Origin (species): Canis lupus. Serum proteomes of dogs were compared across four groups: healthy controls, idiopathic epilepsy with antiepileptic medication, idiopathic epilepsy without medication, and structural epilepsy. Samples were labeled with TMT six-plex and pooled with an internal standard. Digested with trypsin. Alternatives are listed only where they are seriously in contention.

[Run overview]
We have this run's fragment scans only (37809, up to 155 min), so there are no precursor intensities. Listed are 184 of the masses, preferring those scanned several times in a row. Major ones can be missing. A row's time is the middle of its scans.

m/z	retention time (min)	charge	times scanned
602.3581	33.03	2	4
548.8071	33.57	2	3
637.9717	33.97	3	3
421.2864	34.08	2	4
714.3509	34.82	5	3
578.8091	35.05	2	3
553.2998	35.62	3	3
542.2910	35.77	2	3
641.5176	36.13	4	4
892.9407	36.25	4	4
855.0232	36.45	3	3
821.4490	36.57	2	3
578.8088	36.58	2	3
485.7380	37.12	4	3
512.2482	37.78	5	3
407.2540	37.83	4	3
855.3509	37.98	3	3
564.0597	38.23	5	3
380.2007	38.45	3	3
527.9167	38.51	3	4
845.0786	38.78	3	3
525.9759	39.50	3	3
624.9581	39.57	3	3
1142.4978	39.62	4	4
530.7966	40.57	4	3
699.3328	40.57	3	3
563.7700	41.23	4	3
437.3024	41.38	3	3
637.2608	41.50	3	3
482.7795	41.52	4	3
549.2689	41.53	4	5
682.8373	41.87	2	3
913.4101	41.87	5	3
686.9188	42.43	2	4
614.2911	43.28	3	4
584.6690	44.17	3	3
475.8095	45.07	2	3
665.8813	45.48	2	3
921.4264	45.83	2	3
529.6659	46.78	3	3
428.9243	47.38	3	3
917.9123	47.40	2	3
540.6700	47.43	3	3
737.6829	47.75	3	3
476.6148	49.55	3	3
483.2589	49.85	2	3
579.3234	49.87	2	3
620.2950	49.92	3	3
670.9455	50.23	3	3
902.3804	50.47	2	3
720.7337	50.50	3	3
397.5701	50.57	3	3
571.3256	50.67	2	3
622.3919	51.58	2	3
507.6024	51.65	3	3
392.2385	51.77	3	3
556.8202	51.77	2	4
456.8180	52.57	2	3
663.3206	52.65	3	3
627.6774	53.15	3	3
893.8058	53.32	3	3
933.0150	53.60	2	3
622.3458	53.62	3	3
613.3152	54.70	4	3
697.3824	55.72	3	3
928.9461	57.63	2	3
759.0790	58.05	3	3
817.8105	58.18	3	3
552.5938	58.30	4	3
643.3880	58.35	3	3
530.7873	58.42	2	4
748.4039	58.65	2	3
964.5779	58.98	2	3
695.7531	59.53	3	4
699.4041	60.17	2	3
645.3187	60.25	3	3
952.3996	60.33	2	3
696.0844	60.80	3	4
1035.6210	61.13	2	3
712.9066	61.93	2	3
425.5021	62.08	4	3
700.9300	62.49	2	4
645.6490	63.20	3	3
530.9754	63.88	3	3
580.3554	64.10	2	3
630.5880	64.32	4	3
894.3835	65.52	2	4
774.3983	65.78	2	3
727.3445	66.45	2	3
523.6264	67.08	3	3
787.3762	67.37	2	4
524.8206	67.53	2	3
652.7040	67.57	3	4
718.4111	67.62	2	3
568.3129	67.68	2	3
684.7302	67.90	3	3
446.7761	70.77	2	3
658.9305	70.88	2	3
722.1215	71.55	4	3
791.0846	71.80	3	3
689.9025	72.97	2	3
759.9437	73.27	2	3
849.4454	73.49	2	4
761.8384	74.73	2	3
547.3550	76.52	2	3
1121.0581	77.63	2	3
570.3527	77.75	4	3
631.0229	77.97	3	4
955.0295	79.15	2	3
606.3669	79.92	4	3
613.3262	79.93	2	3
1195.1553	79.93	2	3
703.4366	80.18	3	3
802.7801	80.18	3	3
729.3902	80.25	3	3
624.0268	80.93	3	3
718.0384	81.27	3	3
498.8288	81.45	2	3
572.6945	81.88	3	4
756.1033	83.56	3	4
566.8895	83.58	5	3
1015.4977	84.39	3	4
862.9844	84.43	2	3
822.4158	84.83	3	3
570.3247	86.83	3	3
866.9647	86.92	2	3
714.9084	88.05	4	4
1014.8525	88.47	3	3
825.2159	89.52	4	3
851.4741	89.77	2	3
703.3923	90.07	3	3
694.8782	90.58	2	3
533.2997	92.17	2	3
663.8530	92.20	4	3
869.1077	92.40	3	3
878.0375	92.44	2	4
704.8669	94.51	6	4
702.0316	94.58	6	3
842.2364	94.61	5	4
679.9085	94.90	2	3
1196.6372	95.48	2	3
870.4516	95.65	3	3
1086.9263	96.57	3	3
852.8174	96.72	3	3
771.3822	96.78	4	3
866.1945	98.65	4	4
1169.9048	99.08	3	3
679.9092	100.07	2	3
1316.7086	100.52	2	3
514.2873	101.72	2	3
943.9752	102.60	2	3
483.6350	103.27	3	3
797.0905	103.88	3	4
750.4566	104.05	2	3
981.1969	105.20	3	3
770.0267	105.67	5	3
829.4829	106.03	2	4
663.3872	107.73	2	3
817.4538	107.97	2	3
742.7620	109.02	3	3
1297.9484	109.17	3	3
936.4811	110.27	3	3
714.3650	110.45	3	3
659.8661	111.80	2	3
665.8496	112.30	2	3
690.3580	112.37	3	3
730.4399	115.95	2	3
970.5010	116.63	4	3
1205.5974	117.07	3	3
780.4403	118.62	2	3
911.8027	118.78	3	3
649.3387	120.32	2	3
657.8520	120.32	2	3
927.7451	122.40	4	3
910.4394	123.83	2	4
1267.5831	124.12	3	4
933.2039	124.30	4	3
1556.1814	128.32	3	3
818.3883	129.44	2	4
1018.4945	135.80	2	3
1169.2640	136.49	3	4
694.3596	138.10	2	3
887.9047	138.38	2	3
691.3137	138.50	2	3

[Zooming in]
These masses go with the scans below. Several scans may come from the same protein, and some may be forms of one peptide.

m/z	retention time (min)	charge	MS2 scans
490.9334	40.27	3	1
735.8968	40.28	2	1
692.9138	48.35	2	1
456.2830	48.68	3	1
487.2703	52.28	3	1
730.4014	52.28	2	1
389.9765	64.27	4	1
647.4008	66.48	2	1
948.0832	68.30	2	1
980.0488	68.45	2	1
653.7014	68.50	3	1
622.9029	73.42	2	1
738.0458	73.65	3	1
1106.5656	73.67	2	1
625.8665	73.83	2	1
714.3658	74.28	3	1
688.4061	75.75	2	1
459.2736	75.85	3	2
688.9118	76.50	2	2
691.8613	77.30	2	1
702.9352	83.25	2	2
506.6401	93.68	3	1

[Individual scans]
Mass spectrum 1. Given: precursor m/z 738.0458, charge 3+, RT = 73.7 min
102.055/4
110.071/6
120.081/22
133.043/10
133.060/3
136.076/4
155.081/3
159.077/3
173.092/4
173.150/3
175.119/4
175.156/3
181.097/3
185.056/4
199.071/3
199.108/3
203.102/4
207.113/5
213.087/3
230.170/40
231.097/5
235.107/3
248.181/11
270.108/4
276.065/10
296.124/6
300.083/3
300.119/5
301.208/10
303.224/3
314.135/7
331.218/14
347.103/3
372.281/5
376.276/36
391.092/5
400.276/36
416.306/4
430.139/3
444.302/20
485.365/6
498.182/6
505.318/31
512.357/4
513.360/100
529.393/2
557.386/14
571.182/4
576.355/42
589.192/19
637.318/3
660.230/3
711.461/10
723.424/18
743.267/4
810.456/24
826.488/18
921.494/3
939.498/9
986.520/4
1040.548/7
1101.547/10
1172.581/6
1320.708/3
Best hit: [TMT6plex]-AVIPTDC[Carbamidomethyl]DATESFAEK[TMT6plex] (firm)
From: Histidine-rich glycoprotein (HRG, A0A8I3PET9)
Ions assigned: {"513.360": "b3", "576.355": "y3", "230.170": "intact tag", "376.276": "y1", "400.276": "b2", "505.318": "y2", "810.456": "y5", "120.081": "immonium F", "589.192": "PTDC[Carbamidomethyl]D internal", "723.424": "y4", "826.488": "b6", "276.065": "DC[Carbamidomethyl] internal", "711.461": "b5", "301.208": "b1", "133.043": "immonium C(cam)", "1101.547": "b8", "939.498": "y6", "314.135": "PTD internal", "1040.548": "y7", "1172.581": "b9", "296.124": "PTD-H2O internal", "485.365": "a3", "207.113": "SF-CO internal", "372.281": "a2", "231.097": "TE internal", "391.092": "DC[Carbamidomethyl]D internal", "102.055": "immonium E", "173.092": "AT internal", "986.520": "b7", "203.102": "TE-CO internal", "660.230": "PTDC[Carbamidomethyl]DA internal", "155.081": "AT-H2O internal", "347.103": "C[Carbamidomethyl]DA internal", "235.107": "SF internal", "213.087": "TE-H2O internal", "921.494": "y6-H2O", "199.108": "PT internal", "181.097": "PT-H2O internal"}

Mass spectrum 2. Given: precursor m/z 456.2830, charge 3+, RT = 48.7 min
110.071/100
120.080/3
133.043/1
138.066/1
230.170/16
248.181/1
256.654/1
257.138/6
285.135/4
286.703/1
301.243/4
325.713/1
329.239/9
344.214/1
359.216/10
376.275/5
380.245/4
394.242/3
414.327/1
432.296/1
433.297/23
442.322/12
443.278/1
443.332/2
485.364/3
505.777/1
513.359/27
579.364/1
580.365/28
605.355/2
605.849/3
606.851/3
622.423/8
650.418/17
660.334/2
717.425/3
Best hit: [TMT6plex]-VLAHHFGK[TMT6plex] (firm)
From: Hemoglobin subunit beta (HBB, P60524) (or a close relative)
Ions assigned: {"110.071": "immonium H", "580.365": "y3", "513.359": "b3", "433.297": "y2", "650.418": "b4", "230.170": "intact tag", "442.322": "b2", "359.216": "y4 2+", "329.239": "b1", "622.423": "a4", "257.138": "HF-CO internal", "376.275": "y1", "285.135": "HF internal", "301.243": "a1", "485.364": "a3", "120.080": "immonium F", "394.242": "b5 2+", "717.425": "y4", "325.713": "b4 2+", "414.327": "a2"}

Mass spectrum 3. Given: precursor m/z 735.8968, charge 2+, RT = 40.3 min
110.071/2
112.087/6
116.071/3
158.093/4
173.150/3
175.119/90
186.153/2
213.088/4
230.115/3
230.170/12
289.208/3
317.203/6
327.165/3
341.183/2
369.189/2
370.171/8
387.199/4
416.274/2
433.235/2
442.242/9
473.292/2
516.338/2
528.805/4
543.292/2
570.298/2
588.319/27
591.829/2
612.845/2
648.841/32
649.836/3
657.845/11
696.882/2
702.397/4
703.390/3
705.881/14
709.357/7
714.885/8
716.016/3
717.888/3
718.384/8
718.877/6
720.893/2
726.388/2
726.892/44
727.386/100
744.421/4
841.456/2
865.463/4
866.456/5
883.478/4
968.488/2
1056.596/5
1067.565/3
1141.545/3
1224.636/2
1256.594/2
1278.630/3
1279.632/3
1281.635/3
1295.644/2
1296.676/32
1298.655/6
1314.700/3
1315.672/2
Best hit: [TMT6plex]-SVGDRPSGVPDR (firm)
From: Ig-like domain-containing protein (A0A8I3P8G0)
Ions assigned: {"175.119": "y1", "726.892": "parent-H2O 2+", "648.841": "b11 2+", "1296.676": "b11", "588.319": "b4", "230.170": "intact tag", "442.242": "y8 2+", "370.171": "y3-NH3", "709.357": "y7-H2O", "112.087": "immonium R-NH3", "317.203": "b1", "866.456": "y8-NH3", "387.199": "y3", "744.421": "b5", "865.463": "y8-H2O", "883.478": "y8", "213.088": "PD internal", "158.093": "y1-NH3", "289.208": "a1", "1067.565": "b9-NH3", "543.292": "y5", "369.189": "y3-H2O", "473.292": "b3", "341.183": "PSGV internal", "433.235": "y8-H2O 2+", "416.274": "b2"}

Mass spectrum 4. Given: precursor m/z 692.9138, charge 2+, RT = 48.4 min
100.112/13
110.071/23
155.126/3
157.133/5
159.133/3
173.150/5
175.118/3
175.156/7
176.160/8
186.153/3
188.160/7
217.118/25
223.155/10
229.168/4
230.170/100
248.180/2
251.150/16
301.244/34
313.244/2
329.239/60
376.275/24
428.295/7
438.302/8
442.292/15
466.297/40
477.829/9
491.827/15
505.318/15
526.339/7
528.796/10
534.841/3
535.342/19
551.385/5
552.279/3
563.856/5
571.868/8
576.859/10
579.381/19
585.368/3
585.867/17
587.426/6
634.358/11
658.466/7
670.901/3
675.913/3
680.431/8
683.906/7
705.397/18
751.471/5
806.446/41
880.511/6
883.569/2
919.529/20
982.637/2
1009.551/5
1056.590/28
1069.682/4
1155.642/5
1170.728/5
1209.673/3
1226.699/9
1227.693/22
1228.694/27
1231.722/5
Best hit: [TMT6plex]-VHLTAEEK[TMT6plex] (firm)
From: Hemoglobin subunit beta (HBB, P60524) (or a close relative)
Ions assigned: {"230.170": "intact tag", "329.239": "b1", "806.446": "y5", "466.297": "b2", "301.244": "a1", "1056.590": "y7", "376.275": "y1", "110.071": "immonium H", "919.529": "y6", "579.381": "b3", "705.397": "y4", "251.150": "HL internal", "505.318": "y2", "634.358": "y3", "528.796": "y7 2+", "223.155": "HL-CO internal", "438.302": "a2", "680.431": "b4", "683.906": "parent-H2O 2+", "880.511": "b6", "751.471": "b5", "1009.551": "b7", "551.385": "a3"}

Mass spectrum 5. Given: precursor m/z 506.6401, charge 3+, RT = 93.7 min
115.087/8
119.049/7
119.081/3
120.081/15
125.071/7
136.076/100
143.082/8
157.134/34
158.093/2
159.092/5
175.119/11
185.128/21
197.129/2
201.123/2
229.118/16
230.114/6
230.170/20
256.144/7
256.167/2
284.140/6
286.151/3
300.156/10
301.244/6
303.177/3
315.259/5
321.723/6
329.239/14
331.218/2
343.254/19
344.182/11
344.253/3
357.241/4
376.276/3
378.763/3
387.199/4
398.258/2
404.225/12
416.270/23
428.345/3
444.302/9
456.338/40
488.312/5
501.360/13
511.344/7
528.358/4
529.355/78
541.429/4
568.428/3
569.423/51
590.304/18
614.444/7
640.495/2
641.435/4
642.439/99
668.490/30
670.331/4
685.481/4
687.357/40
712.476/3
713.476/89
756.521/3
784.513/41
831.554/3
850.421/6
Best hit: [TMT6plex]-LLIVYPWTQR (firm)
From: Hemoglobin subunit beta (HBB, P60524) (or a close relative)
Ions assigned: {"136.076": "immonium Y", "569.423": "b3", "687.357": "y5", "456.338": "b2", "668.490": "b4", "230.170": "intact tag", "343.254": "b1", "590.304": "y4", "404.225": "y3", "175.119": "y1", "344.182": "y5 2+", "850.421": "y6", "315.259": "a1", "159.092": "immonium W", "541.429": "a3", "670.331": "y5-NH3", "387.199": "y3-NH3", "428.345": "a2", "286.151": "y2-NH3", "831.554": "b5", "303.177": "y2", "158.093": "y1-NH3", "640.495": "a4"}

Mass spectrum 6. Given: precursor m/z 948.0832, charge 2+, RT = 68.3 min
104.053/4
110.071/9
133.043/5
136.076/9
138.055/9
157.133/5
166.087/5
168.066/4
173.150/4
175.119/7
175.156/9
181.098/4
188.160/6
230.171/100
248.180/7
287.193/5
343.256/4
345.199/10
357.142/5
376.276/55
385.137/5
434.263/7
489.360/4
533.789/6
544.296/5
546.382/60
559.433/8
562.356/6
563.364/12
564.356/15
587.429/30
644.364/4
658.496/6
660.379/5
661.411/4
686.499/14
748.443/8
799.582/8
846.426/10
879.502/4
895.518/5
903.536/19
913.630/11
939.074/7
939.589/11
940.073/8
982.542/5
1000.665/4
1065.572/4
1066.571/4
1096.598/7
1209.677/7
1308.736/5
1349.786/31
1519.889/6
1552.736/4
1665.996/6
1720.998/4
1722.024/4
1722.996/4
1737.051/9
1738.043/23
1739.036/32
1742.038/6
Best hit: [TMT6plex]-K[TMT6plex]VLNSFSDGLK[TMT6plex] (firm)
From: Hemoglobin subunit beta (HBB, P60524) (or a close relative)
Ions assigned: {"230.171": "intact tag", "546.382": "y3", "376.276": "y1", "1349.786": "b8", "587.429": "b1", "686.499": "b2", "913.630": "b4", "748.443": "y5", "799.582": "b3", "559.433": "a1", "1209.677": "y9", "939.074": "parent-H2O 2+", "1519.889": "b10", "1308.736": "y10", "982.542": "y7", "895.518": "y6", "1000.665": "b5", "661.411": "y4", "489.360": "y2"}

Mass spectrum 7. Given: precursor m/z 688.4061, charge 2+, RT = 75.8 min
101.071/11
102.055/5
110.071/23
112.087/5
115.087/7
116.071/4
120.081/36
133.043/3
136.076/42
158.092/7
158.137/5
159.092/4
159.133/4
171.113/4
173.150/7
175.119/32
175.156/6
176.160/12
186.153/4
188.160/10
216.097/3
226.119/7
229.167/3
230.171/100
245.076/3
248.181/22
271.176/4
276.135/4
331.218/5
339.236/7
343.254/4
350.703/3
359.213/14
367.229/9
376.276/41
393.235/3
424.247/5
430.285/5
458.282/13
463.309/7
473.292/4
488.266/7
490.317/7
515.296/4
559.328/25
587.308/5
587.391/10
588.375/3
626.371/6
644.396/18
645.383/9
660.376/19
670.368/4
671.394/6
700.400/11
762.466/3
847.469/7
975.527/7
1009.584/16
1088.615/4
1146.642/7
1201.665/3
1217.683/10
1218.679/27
Best hit: [TMT6plex]-HGYLFQLLR (firm)
From: Histidine-rich glycoprotein (HRG, A0A8I3PET9)
Ions assigned: {"230.171": "intact tag", "136.076": "immonium Y", "120.081": "immonium F", "175.119": "y1", "110.071": "immonium H", "1009.584": "y8", "101.071": "immonium Q", "700.400": "b4", "367.229": "b1", "339.236": "a1", "847.469": "b5", "488.266": "b6 2+", "158.092": "y1-NH3", "975.527": "b6", "424.247": "b2", "112.087": "immonium R-NH3", "271.176": "y2-NH3", "1088.615": "b7", "350.703": "b4 2+"}

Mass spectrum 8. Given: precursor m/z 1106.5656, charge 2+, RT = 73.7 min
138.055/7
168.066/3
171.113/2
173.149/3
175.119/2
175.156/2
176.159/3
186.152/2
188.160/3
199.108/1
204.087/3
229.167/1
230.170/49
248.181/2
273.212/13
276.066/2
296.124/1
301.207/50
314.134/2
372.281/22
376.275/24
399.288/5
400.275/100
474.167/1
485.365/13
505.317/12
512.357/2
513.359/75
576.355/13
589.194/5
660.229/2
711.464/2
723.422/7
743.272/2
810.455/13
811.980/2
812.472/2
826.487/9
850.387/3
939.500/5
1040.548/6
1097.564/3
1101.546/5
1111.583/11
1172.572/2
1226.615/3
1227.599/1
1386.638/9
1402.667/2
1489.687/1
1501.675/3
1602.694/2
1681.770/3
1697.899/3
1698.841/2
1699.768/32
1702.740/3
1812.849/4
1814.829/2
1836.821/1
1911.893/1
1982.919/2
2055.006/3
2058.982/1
The same neutral mass as scan 1, at another charge and at about the same time. Recurring here: that scan's b9, y1, y2, y3, y4, y5, y6 and y7.
Best hit: [TMT6plex]-AVIPTDC[Carbamidomethyl]DATESFAEK[TMT6plex] (firm)
From: Histidine-rich glycoprotein (HRG, A0A8I3PET9)
Ions assigned: {"400.275": "b2", "513.359": "b3", "301.207": "b1", "230.170": "intact tag", "1699.768": "y13", "376.275": "y1", "372.281": "a2", "576.355": "y3", "810.455": "y5", "485.365": "a3", "273.212": "a1", "505.317": "y2", "1111.583": "y8", "826.487": "b6", "1386.638": "y10", "723.422": "y4", "1040.548": "y7", "589.194": "PTDC[Carbamidomethyl]D internal", "939.500": "y6", "1101.546": "b8", "1812.849": "y14", "1097.564": "parent-H2O 2+", "1501.675": "y11", "850.387": "y13 2+", "1681.770": "y13-H2O", "1226.615": "y9", "660.229": "PTDC[Carbamidomethyl]DA internal", "711.464": "b5", "314.134": "PTD internal", "1402.667": "b11", "1172.572": "b9", "276.066": "DC[Carbamidomethyl] internal", "171.113": "PT-CO internal", "474.167": "PTDC[Carbamidomethyl] internal", "296.124": "PTD-H2O internal", "199.108": "PT internal"}

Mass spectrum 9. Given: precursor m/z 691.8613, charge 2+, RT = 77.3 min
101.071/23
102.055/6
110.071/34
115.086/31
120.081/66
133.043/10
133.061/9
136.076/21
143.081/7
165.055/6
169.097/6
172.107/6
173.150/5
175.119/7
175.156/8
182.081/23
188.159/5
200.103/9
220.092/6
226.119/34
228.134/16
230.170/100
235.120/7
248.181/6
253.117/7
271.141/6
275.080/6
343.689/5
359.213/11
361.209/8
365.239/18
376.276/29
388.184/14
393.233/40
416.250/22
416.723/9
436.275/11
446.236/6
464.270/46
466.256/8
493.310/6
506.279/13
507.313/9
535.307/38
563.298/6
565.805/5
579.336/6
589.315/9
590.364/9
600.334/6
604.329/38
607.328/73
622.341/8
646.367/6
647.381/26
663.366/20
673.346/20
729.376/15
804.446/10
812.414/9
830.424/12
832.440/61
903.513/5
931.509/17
Best hit: [TMT6plex]-EFTPQVQAAY (firm)
From: Hemoglobin subunit beta (HBB, P60524) (or a close relative)
Ions assigned: {"230.170": "intact tag", "607.328": "b3", "120.081": "immonium F", "832.440": "b5", "182.081": "y1", "101.071": "immonium Q", "136.076": "immonium Y", "931.509": "b6", "506.279": "b2", "359.213": "b1", "804.446": "a5", "589.315": "b3-H2O", "253.117": "y2", "102.055": "immonium E", "579.336": "a3", "271.141": "QAA internal", "903.513": "a6"}

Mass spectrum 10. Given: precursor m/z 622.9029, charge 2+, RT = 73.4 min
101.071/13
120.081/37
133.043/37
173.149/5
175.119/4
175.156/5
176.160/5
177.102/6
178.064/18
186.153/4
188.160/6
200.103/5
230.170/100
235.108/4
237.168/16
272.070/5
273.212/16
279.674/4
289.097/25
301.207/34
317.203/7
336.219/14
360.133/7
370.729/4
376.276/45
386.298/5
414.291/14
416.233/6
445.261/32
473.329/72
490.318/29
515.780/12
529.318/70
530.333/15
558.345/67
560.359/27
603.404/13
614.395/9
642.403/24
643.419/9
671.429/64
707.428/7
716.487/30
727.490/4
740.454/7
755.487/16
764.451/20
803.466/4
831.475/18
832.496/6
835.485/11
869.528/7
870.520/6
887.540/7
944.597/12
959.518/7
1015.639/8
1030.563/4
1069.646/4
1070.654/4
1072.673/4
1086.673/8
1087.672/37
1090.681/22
Best hit: [TMT6plex]-ALDLINK[TMT6plex] (firm)
From: Histidine-rich glycoprotein (HRG, A0A8I3PET9)
Ions assigned: {"230.170": "intact tag", "529.318": "b3", "376.276": "y1", "301.207": "b1", "716.487": "y4", "490.318": "y2", "642.403": "b4", "755.487": "b5", "273.212": "a1", "414.291": "b2", "603.404": "y3", "944.597": "y6", "614.395": "parent-NH3 2+", "869.528": "b6", "386.298": "a2", "727.490": "a5"}
Likely also present: [TMT6plex]-SQLIC[Carbamidomethyl]QAAGFSPK[TMT6plex] [z=3] - b2 445.261, y2 473.329, b3 558.345, y3 560.359, b4 671.429, y4 707.428, y5 764.451, y6 835.485, b6 959.518

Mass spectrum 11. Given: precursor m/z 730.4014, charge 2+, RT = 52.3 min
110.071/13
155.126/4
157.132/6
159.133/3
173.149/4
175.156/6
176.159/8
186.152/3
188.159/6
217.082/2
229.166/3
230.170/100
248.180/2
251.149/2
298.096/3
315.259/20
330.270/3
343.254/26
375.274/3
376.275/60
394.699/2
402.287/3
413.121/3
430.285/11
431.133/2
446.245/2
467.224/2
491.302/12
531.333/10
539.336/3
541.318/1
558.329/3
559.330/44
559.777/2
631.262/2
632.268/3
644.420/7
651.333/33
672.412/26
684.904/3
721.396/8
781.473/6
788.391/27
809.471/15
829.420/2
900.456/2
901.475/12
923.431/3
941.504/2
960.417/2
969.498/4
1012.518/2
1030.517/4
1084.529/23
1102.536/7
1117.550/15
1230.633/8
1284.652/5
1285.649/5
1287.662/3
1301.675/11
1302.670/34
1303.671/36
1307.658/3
Best hit: [TMT6plex]-LSELHC[Carbamidomethyl]DK[TMT6plex] (firm)
From: Hemoglobin subunit beta (HBB, P60524) (or a close relative)
Ions assigned: {"230.170": "intact tag", "376.275": "y1", "559.330": "b3", "651.333": "y3", "788.391": "y4", "672.412": "b4", "343.254": "b1", "1084.529": "b7", "315.259": "a1", "809.471": "b5", "1117.550": "y7", "110.071": "immonium H", "901.475": "y5", "491.302": "y2", "430.285": "b2", "531.333": "a3", "721.396": "parent-H2O 2+", "644.420": "a4", "781.473": "a5", "1030.517": "y6", "969.498": "b6", "298.096": "HC[Carbamidomethyl] internal", "402.287": "a2", "413.121": "HC[Carbamidomethyl]D internal", "941.504": "a6", "394.699": "y4 2+", "251.149": "LH internal", "217.082": "SE internal", "467.224": "SELH internal", "541.318": "b3-H2O"}

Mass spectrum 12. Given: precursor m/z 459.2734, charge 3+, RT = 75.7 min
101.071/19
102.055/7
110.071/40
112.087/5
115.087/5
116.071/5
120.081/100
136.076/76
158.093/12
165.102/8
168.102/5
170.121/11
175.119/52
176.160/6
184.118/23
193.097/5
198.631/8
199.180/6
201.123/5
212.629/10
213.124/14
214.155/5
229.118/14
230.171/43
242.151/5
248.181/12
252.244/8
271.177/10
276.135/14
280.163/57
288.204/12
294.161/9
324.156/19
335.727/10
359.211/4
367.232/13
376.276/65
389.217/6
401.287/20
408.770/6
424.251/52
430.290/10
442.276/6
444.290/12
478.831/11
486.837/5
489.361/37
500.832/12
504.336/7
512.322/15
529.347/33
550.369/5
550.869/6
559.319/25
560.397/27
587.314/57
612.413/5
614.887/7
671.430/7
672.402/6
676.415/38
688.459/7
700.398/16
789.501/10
Same neutral mass as scan 7, in a different charge state and at about the same time. Shared peaks include scan 7's b1, b2, b4 and y1.
Best hit: [TMT6plex]-HGYLFQLLR (firm)
From: Histidine-rich glycoprotein (HRG, A0A8I3PET9)
Ions assigned: {"120.081": "immonium F", "136.076": "immonium Y", "587.314": "b3", "424.251": "b2", "175.119": "y1", "230.171": "intact tag", "110.071": "immonium H", "676.415": "y5", "529.347": "y4", "559.319": "a3", "184.118": "b1 2+", "401.287": "y3", "101.071": "immonium Q", "700.398": "b4", "512.322": "y4-NH3", "276.135": "FQ internal", "367.232": "b1", "158.093": "y1-NH3", "288.204": "y2", "212.629": "b2 2+", "271.177": "y2-NH3", "789.501": "y6", "294.161": "b3 2+", "672.402": "a4", "389.217": "LFQ internal", "242.151": "QL internal", "112.087": "immonium R-NH3", "214.155": "QL-CO internal"}

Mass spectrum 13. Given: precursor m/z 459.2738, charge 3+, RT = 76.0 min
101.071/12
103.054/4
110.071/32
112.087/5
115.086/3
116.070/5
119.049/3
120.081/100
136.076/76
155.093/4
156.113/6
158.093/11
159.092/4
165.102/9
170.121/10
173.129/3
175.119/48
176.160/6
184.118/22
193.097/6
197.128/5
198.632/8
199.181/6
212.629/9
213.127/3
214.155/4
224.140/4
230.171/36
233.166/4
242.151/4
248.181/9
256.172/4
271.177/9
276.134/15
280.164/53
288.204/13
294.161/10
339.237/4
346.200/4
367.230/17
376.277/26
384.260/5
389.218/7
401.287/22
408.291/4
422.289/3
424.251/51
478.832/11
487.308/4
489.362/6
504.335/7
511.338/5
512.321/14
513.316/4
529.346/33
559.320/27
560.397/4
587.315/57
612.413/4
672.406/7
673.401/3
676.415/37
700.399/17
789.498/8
The same precursor as scan 12 and at about the same time. The peaks in common include that scan's b3 2+, b4, y1, y2, y3, y4, y5 and y6.
Best hit: [TMT6plex]-HGYLFQLLR (firm)
From: Histidine-rich glycoprotein (HRG, A0A8I3PET9)
Ions assigned: {"120.081": "immonium F", "136.076": "immonium Y", "587.315": "b3", "424.251": "b2", "175.119": "y1", "676.415": "y5", "230.171": "intact tag", "529.346": "y4", "110.071": "immonium H", "559.320": "a3", "401.287": "y3", "184.118": "b1 2+", "700.399": "b4", "367.230": "b1", "276.134": "FQ internal", "512.321": "y4-NH3", "288.204": "y2", "101.071": "immonium Q", "158.093": "y1-NH3", "294.161": "b3 2+", "271.177": "y2-NH3", "212.629": "b2 2+", "789.498": "y6", "389.218": "LFQ internal", "672.406": "a4", "112.087": "immonium R-NH3", "384.260": "y3-NH3", "511.338": "y4-H2O", "242.151": "QL internal", "339.237": "a1", "214.155": "QL-CO internal"}

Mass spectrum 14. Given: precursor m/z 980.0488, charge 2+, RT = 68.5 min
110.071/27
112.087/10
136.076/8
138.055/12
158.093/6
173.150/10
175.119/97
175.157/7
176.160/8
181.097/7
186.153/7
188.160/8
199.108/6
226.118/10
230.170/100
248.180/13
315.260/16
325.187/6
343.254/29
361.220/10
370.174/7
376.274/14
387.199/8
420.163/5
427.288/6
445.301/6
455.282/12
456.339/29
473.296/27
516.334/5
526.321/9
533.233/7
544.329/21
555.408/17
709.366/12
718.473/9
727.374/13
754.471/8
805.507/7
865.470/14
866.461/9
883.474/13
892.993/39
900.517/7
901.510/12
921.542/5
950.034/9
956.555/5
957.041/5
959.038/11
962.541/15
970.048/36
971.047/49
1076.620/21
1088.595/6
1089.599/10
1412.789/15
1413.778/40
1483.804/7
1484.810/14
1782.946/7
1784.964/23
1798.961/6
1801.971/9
Compared with scan 3, the neutral mass is about 488.30 Da heavier. Recurring here: that scan's y1, y3 and y8. Moved by the same mass, divided by the ion's charge: that scan's b1 to 805.507 (b5 here), b4 to 1076.620 (b8 here), b11 to 1784.964 (b15 here), b11 2+ to 892.993 (b15 2+ here).
Best hit: [TMT6plex]-LLVYSVGDRPSGVPDR (firm)
From: Ig-like domain-containing protein (A0A8I3P8G0)
Ions assigned: {"230.170": "intact tag", "175.119": "y1", "971.047": "parent-H2O 2+", "892.993": "b15 2+", "456.339": "b2", "343.254": "b1", "1784.964": "b15", "1076.620": "b8", "555.408": "b3", "315.260": "a1", "865.470": "y8-H2O", "883.474": "y8", "727.374": "y7", "709.366": "y7-H2O", "112.087": "immonium R-NH3", "718.473": "b4", "387.199": "y3", "136.076": "immonium Y", "370.174": "y3-NH3", "805.507": "b5", "158.093": "y1-NH3"}

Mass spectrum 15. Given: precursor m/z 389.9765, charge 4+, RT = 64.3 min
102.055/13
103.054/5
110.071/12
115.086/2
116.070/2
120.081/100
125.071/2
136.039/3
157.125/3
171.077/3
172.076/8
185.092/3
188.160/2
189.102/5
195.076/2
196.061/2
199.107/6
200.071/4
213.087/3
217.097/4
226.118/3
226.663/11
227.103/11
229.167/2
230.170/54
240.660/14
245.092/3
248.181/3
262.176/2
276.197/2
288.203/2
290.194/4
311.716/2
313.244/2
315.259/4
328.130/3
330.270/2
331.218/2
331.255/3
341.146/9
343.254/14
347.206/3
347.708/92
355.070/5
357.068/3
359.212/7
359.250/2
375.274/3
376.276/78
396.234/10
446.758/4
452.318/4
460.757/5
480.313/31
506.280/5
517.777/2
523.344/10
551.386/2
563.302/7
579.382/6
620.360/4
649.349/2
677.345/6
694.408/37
Best hit: [TMT6plex]-LHVDPENFK[TMT6plex] (firm)
From: Hemoglobin subunit beta (HBB, P60524) (or a close relative)
Ions assigned: {"120.081": "immonium F", "347.708": "b4 2+", "376.276": "y1", "230.170": "intact tag", "694.408": "b4", "480.313": "b2", "240.660": "b2 2+", "343.254": "b1", "102.055": "immonium E", "110.071": "immonium H", "227.103": "PE internal", "396.234": "b5 2+", "523.344": "y2", "341.146": "PEN internal", "199.107": "PE-CO internal", "579.382": "b3", "460.757": "b6 2+", "620.360": "y3-NH3", "315.259": "a1", "452.318": "a2", "290.194": "b3 2+", "185.092": "DP-CO internal", "213.087": "DP internal", "262.176": "y2 2+", "517.777": "b7 2+", "551.386": "a3", "359.250": "y1-NH3"}

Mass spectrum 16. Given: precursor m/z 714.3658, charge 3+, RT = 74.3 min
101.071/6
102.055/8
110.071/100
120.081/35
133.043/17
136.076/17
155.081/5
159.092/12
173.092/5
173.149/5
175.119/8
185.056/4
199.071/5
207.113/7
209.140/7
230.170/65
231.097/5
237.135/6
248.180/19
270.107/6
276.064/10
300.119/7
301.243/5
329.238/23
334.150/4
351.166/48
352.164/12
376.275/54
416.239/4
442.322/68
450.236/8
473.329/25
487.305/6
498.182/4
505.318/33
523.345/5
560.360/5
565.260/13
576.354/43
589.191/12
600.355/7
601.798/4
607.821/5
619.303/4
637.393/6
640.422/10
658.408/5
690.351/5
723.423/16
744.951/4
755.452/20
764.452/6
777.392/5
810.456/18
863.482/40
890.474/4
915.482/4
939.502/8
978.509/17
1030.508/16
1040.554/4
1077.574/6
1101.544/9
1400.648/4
Against scan 1, this peptide measures about 71.04 Da lighter. Shared peaks include that scan's y1, y2, y3, y4, y5, y6 and y7. Moved by the same mass: that scan's b2 to 329.238 (b1 here), b3 to 442.322 (b2 here), b5 to 640.422 (b4 here), b6 to 755.452 (b5 here), b7 to 915.482 (b6 here).
Best hit: [TMT6plex]-VIPTDC[Carbamidomethyl]DATESFAEK[TMT6plex] (firm)
From: Histidine-rich glycoprotein (HRG, A0A8I3PET9)
Ions assigned: {"442.322": "b2", "230.170": "intact tag", "376.275": "y1", "576.354": "y3", "120.081": "immonium F", "505.318": "y2", "329.238": "b1", "755.452": "b5", "810.456": "y5", "133.043": "immonium C(cam)", "723.423": "y4", "1030.508": "b7", "589.191": "PTDC[Carbamidomethyl]D internal", "640.422": "b4", "1101.544": "b8", "939.502": "y6", "102.055": "immonium E", "487.305": "y2-H2O", "301.243": "a1", "1040.554": "y7", "915.482": "b6", "1400.648": "b11-H2O"}

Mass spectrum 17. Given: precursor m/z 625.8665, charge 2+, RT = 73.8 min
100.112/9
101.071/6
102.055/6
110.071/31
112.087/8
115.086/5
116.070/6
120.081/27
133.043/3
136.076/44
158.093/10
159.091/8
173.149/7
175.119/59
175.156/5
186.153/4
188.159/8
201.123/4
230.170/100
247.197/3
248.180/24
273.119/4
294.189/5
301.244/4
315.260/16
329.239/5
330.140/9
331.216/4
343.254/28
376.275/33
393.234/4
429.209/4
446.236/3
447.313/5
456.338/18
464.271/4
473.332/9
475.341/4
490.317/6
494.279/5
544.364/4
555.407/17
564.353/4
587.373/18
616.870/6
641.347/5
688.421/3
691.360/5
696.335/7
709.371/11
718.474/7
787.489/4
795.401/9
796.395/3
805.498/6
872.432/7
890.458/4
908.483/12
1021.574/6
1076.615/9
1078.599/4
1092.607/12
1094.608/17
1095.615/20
Compared with scan 14, this peptide measures about 708.36 Da lighter. Shared peaks include scan 14's b1, b2, b3, b4, b5, b8 and y1.
Best hit: [TMT6plex]-LLVYSVGDR (firm)
From: Ig-like domain-containing protein (A0A8I3P8G0)
Ions assigned: {"230.170": "intact tag", "175.119": "y1", "136.076": "immonium Y", "343.254": "b1", "456.338": "b2", "555.407": "b3", "315.260": "a1", "908.483": "y8", "158.093": "y1-NH3", "795.401": "y7", "330.140": "y3-NH3", "1076.615": "b8", "112.087": "immonium R-NH3", "718.474": "b4", "696.335": "y6", "805.498": "b5", "616.870": "parent-H2O 2+", "273.119": "y2-NH3", "787.489": "b5-H2O", "429.209": "y4-NH3", "446.236": "y4"}

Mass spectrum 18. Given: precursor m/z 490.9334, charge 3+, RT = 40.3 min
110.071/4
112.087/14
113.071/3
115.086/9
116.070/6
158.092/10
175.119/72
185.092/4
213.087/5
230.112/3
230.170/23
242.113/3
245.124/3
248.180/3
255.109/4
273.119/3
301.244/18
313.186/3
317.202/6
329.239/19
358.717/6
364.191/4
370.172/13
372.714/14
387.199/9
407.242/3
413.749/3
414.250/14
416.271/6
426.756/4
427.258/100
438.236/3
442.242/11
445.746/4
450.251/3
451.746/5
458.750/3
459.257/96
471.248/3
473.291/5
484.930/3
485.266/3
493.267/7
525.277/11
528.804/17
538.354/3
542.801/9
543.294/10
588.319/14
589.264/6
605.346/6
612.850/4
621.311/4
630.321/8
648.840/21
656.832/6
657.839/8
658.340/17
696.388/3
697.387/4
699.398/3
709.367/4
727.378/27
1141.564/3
The same neutral mass as scan 3, at another charge and at about the same time. The peaks in common include that scan's b1, b2, b3, b4, b11 2+, y1, y3 and y8 2+.
Best hit: [TMT6plex]-SVGDRPSGVPDR (firm)
From: Ig-like domain-containing protein (A0A8I3P8G0)
Ions assigned: {"175.119": "y1", "727.378": "y7", "230.170": "intact tag", "648.840": "b11 2+", "372.714": "b5 2+", "588.319": "b4", "112.087": "immonium R-NH3", "370.172": "y3-NH3", "525.277": "y5-H2O", "442.242": "y8 2+", "158.092": "y1-NH3", "542.801": "b9 2+", "387.199": "y3", "630.321": "y6", "493.267": "b8 2+", "416.271": "b2", "317.202": "b1", "473.291": "b3", "364.191": "y7 2+", "709.367": "y7-H2O", "273.119": "y2-NH3", "485.266": "parent-H2O 3+ M+1", "438.236": "PSGVP internal", "484.930": "parent-H2O 3+", "242.113": "PSG internal"}

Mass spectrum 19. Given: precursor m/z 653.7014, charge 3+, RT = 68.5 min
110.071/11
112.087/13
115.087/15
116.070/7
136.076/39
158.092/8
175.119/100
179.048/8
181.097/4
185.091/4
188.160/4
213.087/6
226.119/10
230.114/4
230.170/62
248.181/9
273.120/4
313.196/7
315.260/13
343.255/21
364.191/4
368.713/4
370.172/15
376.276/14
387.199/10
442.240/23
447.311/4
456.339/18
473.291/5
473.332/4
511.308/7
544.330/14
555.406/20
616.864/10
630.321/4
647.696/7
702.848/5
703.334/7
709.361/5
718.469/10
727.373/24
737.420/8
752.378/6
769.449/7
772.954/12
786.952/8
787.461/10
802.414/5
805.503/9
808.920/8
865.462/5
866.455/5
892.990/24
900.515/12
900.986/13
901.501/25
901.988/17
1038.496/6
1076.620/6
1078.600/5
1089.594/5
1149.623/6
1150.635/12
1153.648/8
The same neutral mass as scan 14, in a different charge state and at about the same time. Recurring here: scan 14's b3, b4, b5, b8, b15 2+, y1, y3 and y7.
Best hit: [TMT6plex]-LLVYSVGDRPSGVPDR (firm)
From: Ig-like domain-containing protein (A0A8I3P8G0)
Ions assigned: {"175.119": "y1", "230.170": "intact tag", "136.076": "immonium Y", "892.990": "b15 2+", "727.373": "y7", "442.240": "y8 2+", "343.255": "b1", "555.406": "b3", "456.339": "b2", "370.172": "y3-NH3", "112.087": "immonium R-NH3", "315.260": "a1", "387.199": "y3", "616.864": "b9 2+", "718.469": "b4", "805.503": "b5", "786.952": "b13 2+", "808.920": "y15 2+", "158.092": "y1-NH3", "737.420": "b12 2+", "647.696": "parent-H2O 3+", "752.378": "y14 2+", "1038.496": "y10-NH3", "213.087": "PD internal", "1076.620": "b8", "709.361": "y7-H2O", "866.455": "y8-NH3", "865.462": "y8-H2O", "702.848": "y13 2+", "630.321": "y6", "364.191": "y7 2+", "273.120": "y2-NH3", "185.091": "PS internal"}

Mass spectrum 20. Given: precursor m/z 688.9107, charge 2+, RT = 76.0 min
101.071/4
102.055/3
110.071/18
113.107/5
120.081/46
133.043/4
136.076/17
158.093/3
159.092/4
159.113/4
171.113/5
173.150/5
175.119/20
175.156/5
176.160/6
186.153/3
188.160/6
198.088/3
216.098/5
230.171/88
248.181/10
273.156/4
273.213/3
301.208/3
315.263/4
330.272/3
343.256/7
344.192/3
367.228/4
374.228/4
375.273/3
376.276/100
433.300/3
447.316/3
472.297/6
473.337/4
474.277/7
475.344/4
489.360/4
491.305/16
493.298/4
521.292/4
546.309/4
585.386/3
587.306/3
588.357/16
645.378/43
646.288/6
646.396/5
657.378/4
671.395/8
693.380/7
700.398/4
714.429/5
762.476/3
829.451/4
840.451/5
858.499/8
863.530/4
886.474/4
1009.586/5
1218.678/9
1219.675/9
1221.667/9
Best hit: [TMT6plex]-HGYLFQLLR at M+1 (speculative)
From: Histidine-rich glycoprotein (HRG, A0A8I3PET9), if the peptide is right
Ions assigned: {"230.171": "intact tag", "120.081": "immonium F", "175.119": "y1", "110.071": "immonium H", "136.076": "immonium Y", "1009.586": "y8", "101.071": "immonium Q", "367.228": "b1", "829.451": "b5-H2O", "700.398": "b4", "158.093": "y1-NH3", "587.306": "b3"}

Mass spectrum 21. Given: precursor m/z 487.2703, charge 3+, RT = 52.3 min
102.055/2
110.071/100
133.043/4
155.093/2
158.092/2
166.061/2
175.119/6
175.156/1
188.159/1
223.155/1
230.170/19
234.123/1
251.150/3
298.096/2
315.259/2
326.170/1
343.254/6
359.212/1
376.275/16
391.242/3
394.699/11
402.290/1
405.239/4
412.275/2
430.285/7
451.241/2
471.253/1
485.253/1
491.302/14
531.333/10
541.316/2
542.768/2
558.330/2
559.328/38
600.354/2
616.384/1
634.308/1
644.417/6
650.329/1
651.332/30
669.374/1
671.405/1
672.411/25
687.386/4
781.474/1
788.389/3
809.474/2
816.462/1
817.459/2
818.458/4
Same neutral mass as scan 11, in a different charge state and at about the same time. The peaks in common include scan 11's b3, b4, b5, y1, y2, y3, y4 and y4 2+.
Best hit: [TMT6plex]-LSELHC[Carbamidomethyl]DK[TMT6plex] (firm)
From: Hemoglobin subunit beta (HBB, P60524) (or a close relative)
Ions assigned: {"110.071": "immonium H", "559.328": "b3", "651.332": "y3", "672.411": "b4", "230.170": "intact tag", "376.275": "y1", "491.302": "y2", "394.699": "y4 2+", "531.333": "a3", "430.285": "b2", "644.417": "a4", "343.254": "b1", "133.043": "immonium C(cam)", "405.239": "b5 2+", "788.389": "y4", "251.150": "LH internal", "315.259": "a1", "451.241": "y5 2+", "541.316": "b3-H2O", "298.096": "HC[Carbamidomethyl] internal", "542.768": "b7 2+", "102.055": "immonium E", "809.474": "b5", "412.275": "b2-H2O", "223.155": "LH-CO internal", "485.253": "b6 2+", "326.170": "y3 2+", "634.308": "y3-NH3", "781.474": "a5", "402.290": "a2"}

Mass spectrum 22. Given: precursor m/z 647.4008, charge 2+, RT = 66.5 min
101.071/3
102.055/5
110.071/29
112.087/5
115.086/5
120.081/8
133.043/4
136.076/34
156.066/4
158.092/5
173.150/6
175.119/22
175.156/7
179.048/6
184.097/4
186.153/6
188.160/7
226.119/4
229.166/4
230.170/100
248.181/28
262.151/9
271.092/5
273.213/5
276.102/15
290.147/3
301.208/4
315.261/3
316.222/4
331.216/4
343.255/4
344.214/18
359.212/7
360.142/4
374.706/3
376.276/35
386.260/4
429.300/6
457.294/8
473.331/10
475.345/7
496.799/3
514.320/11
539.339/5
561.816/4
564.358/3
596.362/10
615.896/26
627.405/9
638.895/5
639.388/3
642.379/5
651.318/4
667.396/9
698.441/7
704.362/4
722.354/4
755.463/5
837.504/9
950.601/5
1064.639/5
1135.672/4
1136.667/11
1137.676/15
Best hit: [TMT6plex]-NLGLAGYK[TMT6plex] (firm)
From: Lysozyme C, spleen isozyme (P81709)
Ions assigned: {"230.170": "intact tag", "376.276": "y1", "136.076": "immonium Y", "344.214": "b1", "514.320": "b3", "596.362": "y3", "837.504": "y6", "667.396": "y4", "627.405": "b4", "457.294": "b2", "698.441": "b5", "429.300": "a2", "539.339": "y2", "755.463": "b6", "316.222": "a1"}

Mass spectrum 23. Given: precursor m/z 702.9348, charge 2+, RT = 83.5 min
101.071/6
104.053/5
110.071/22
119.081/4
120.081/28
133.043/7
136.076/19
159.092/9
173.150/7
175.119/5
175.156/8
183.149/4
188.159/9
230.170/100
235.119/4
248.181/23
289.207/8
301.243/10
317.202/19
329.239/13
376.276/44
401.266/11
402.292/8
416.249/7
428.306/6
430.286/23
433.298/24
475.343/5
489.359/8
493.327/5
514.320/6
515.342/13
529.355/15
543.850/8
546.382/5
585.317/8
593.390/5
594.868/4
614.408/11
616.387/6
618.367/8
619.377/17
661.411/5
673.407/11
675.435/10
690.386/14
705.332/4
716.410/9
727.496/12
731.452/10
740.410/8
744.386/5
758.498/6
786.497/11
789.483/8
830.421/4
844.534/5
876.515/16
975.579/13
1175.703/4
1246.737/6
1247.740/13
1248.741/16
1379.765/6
Best hit: [TMT6plex]-SLVSGLWGK[TMT6plex] (firm)
From: Hemoglobin subunit beta (HBB, P60524) (or a close relative)
Ions assigned: {"230.170": "intact tag", "376.276": "y1", "433.298": "y2", "430.286": "b2", "317.202": "b1", "619.377": "y3", "876.515": "y6", "529.355": "b3", "975.579": "y7", "673.407": "b5", "786.497": "b6", "159.092": "immonium W", "789.483": "y5", "402.292": "a2", "289.207": "a1", "616.387": "b4", "758.498": "a6"}

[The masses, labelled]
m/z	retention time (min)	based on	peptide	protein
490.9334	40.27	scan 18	[TMT6plex]-SVGDRPSGVPDR	Ig-like domain-containing protein (A0A8I3P8G0)
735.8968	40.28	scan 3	[TMT6plex]-SVGDRPSGVPDR	Ig-like domain-containing protein (A0A8I3P8G0)
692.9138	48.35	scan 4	[TMT6plex]-VHLTAEEK[TMT6plex]	HBB (or a close relative)
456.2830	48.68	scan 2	[TMT6plex]-VLAHHFGK[TMT6plex]	HBB (or a close relative)
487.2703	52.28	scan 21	[TMT6plex]-LSELHC[Carbamidomethyl]DK[TMT6plex]	HBB (or a close relative)
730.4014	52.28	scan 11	[TMT6plex]-LSELHC[Carbamidomethyl]DK[TMT6plex]	HBB (or a close relative)
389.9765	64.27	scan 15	[TMT6plex]-LHVDPENFK[TMT6plex]	HBB (or a close relative)
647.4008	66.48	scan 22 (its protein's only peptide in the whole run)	[TMT6plex]-NLGLAGYK[TMT6plex]	Lysozyme C, spleen isozyme (P81709) (rests on one peptide)
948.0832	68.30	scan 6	[TMT6plex]-K[TMT6plex]VLNSFSDGLK[TMT6plex]	HBB (or a close relative)
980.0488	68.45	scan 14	[TMT6plex]-LLVYSVGDRPSGVPDR	Ig-like domain-containing protein (A0A8I3P8G0)
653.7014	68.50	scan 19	[TMT6plex]-LLVYSVGDRPSGVPDR	Ig-like domain-containing protein (A0A8I3P8G0)
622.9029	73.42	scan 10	[TMT6plex]-ALDLINK[TMT6plex]	HRG
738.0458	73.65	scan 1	[TMT6plex]-AVIPTDC[Carbamidomethyl]DATESFAEK[TMT6plex]	HRG
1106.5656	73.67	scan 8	[TMT6plex]-AVIPTDC[Carbamidomethyl]DATESFAEK[TMT6plex]	HRG
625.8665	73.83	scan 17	[TMT6plex]-LLVYSVGDR	Ig-like domain-containing protein (A0A8I3P8G0)
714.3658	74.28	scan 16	[TMT6plex]-VIPTDC[Carbamidomethyl]DATESFAEK[TMT6plex]	HRG
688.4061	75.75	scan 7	[TMT6plex]-HGYLFQLLR	HRG
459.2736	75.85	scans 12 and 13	[TMT6plex]-HGYLFQLLR	HRG
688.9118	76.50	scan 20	[TMT6plex]-HGYLFQLLR at M+1 (only a guess)	HRG, if the peptide is right
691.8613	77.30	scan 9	[TMT6plex]-EFTPQVQAAY	HBB (or a close relative)
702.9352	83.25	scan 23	[TMT6plex]-SLVSGLWGK[TMT6plex]	HBB (or a close relative)
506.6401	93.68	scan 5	[TMT6plex]-LLIVYPWTQR	HBB (or a close relative)

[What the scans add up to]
- Scans 1, 7, 8, 10, 12, 13 and 16: 4 peptides of Histidine-rich glycoprotein (HRG, A0A8I3PET9). These scans cover residues 21-43 and 47-55 of its 543 residues. Scan 20 may belong here too.
- Scans 2, 4, 5, 6, 9, 11, 15, 21 and 23: 8 peptides of Hemoglobin subunit beta (HBB, P60524). These scans cover residues 1-17, 31-40, 66-76, 88-104 and 113-130 of its 146 residues.
- Scans 3, 14, 17, 18 and 19: 3 peptides of Ig-like domain-containing protein (A0A8I3P8G0). These scans cover residues 71-86 of its 148 residues.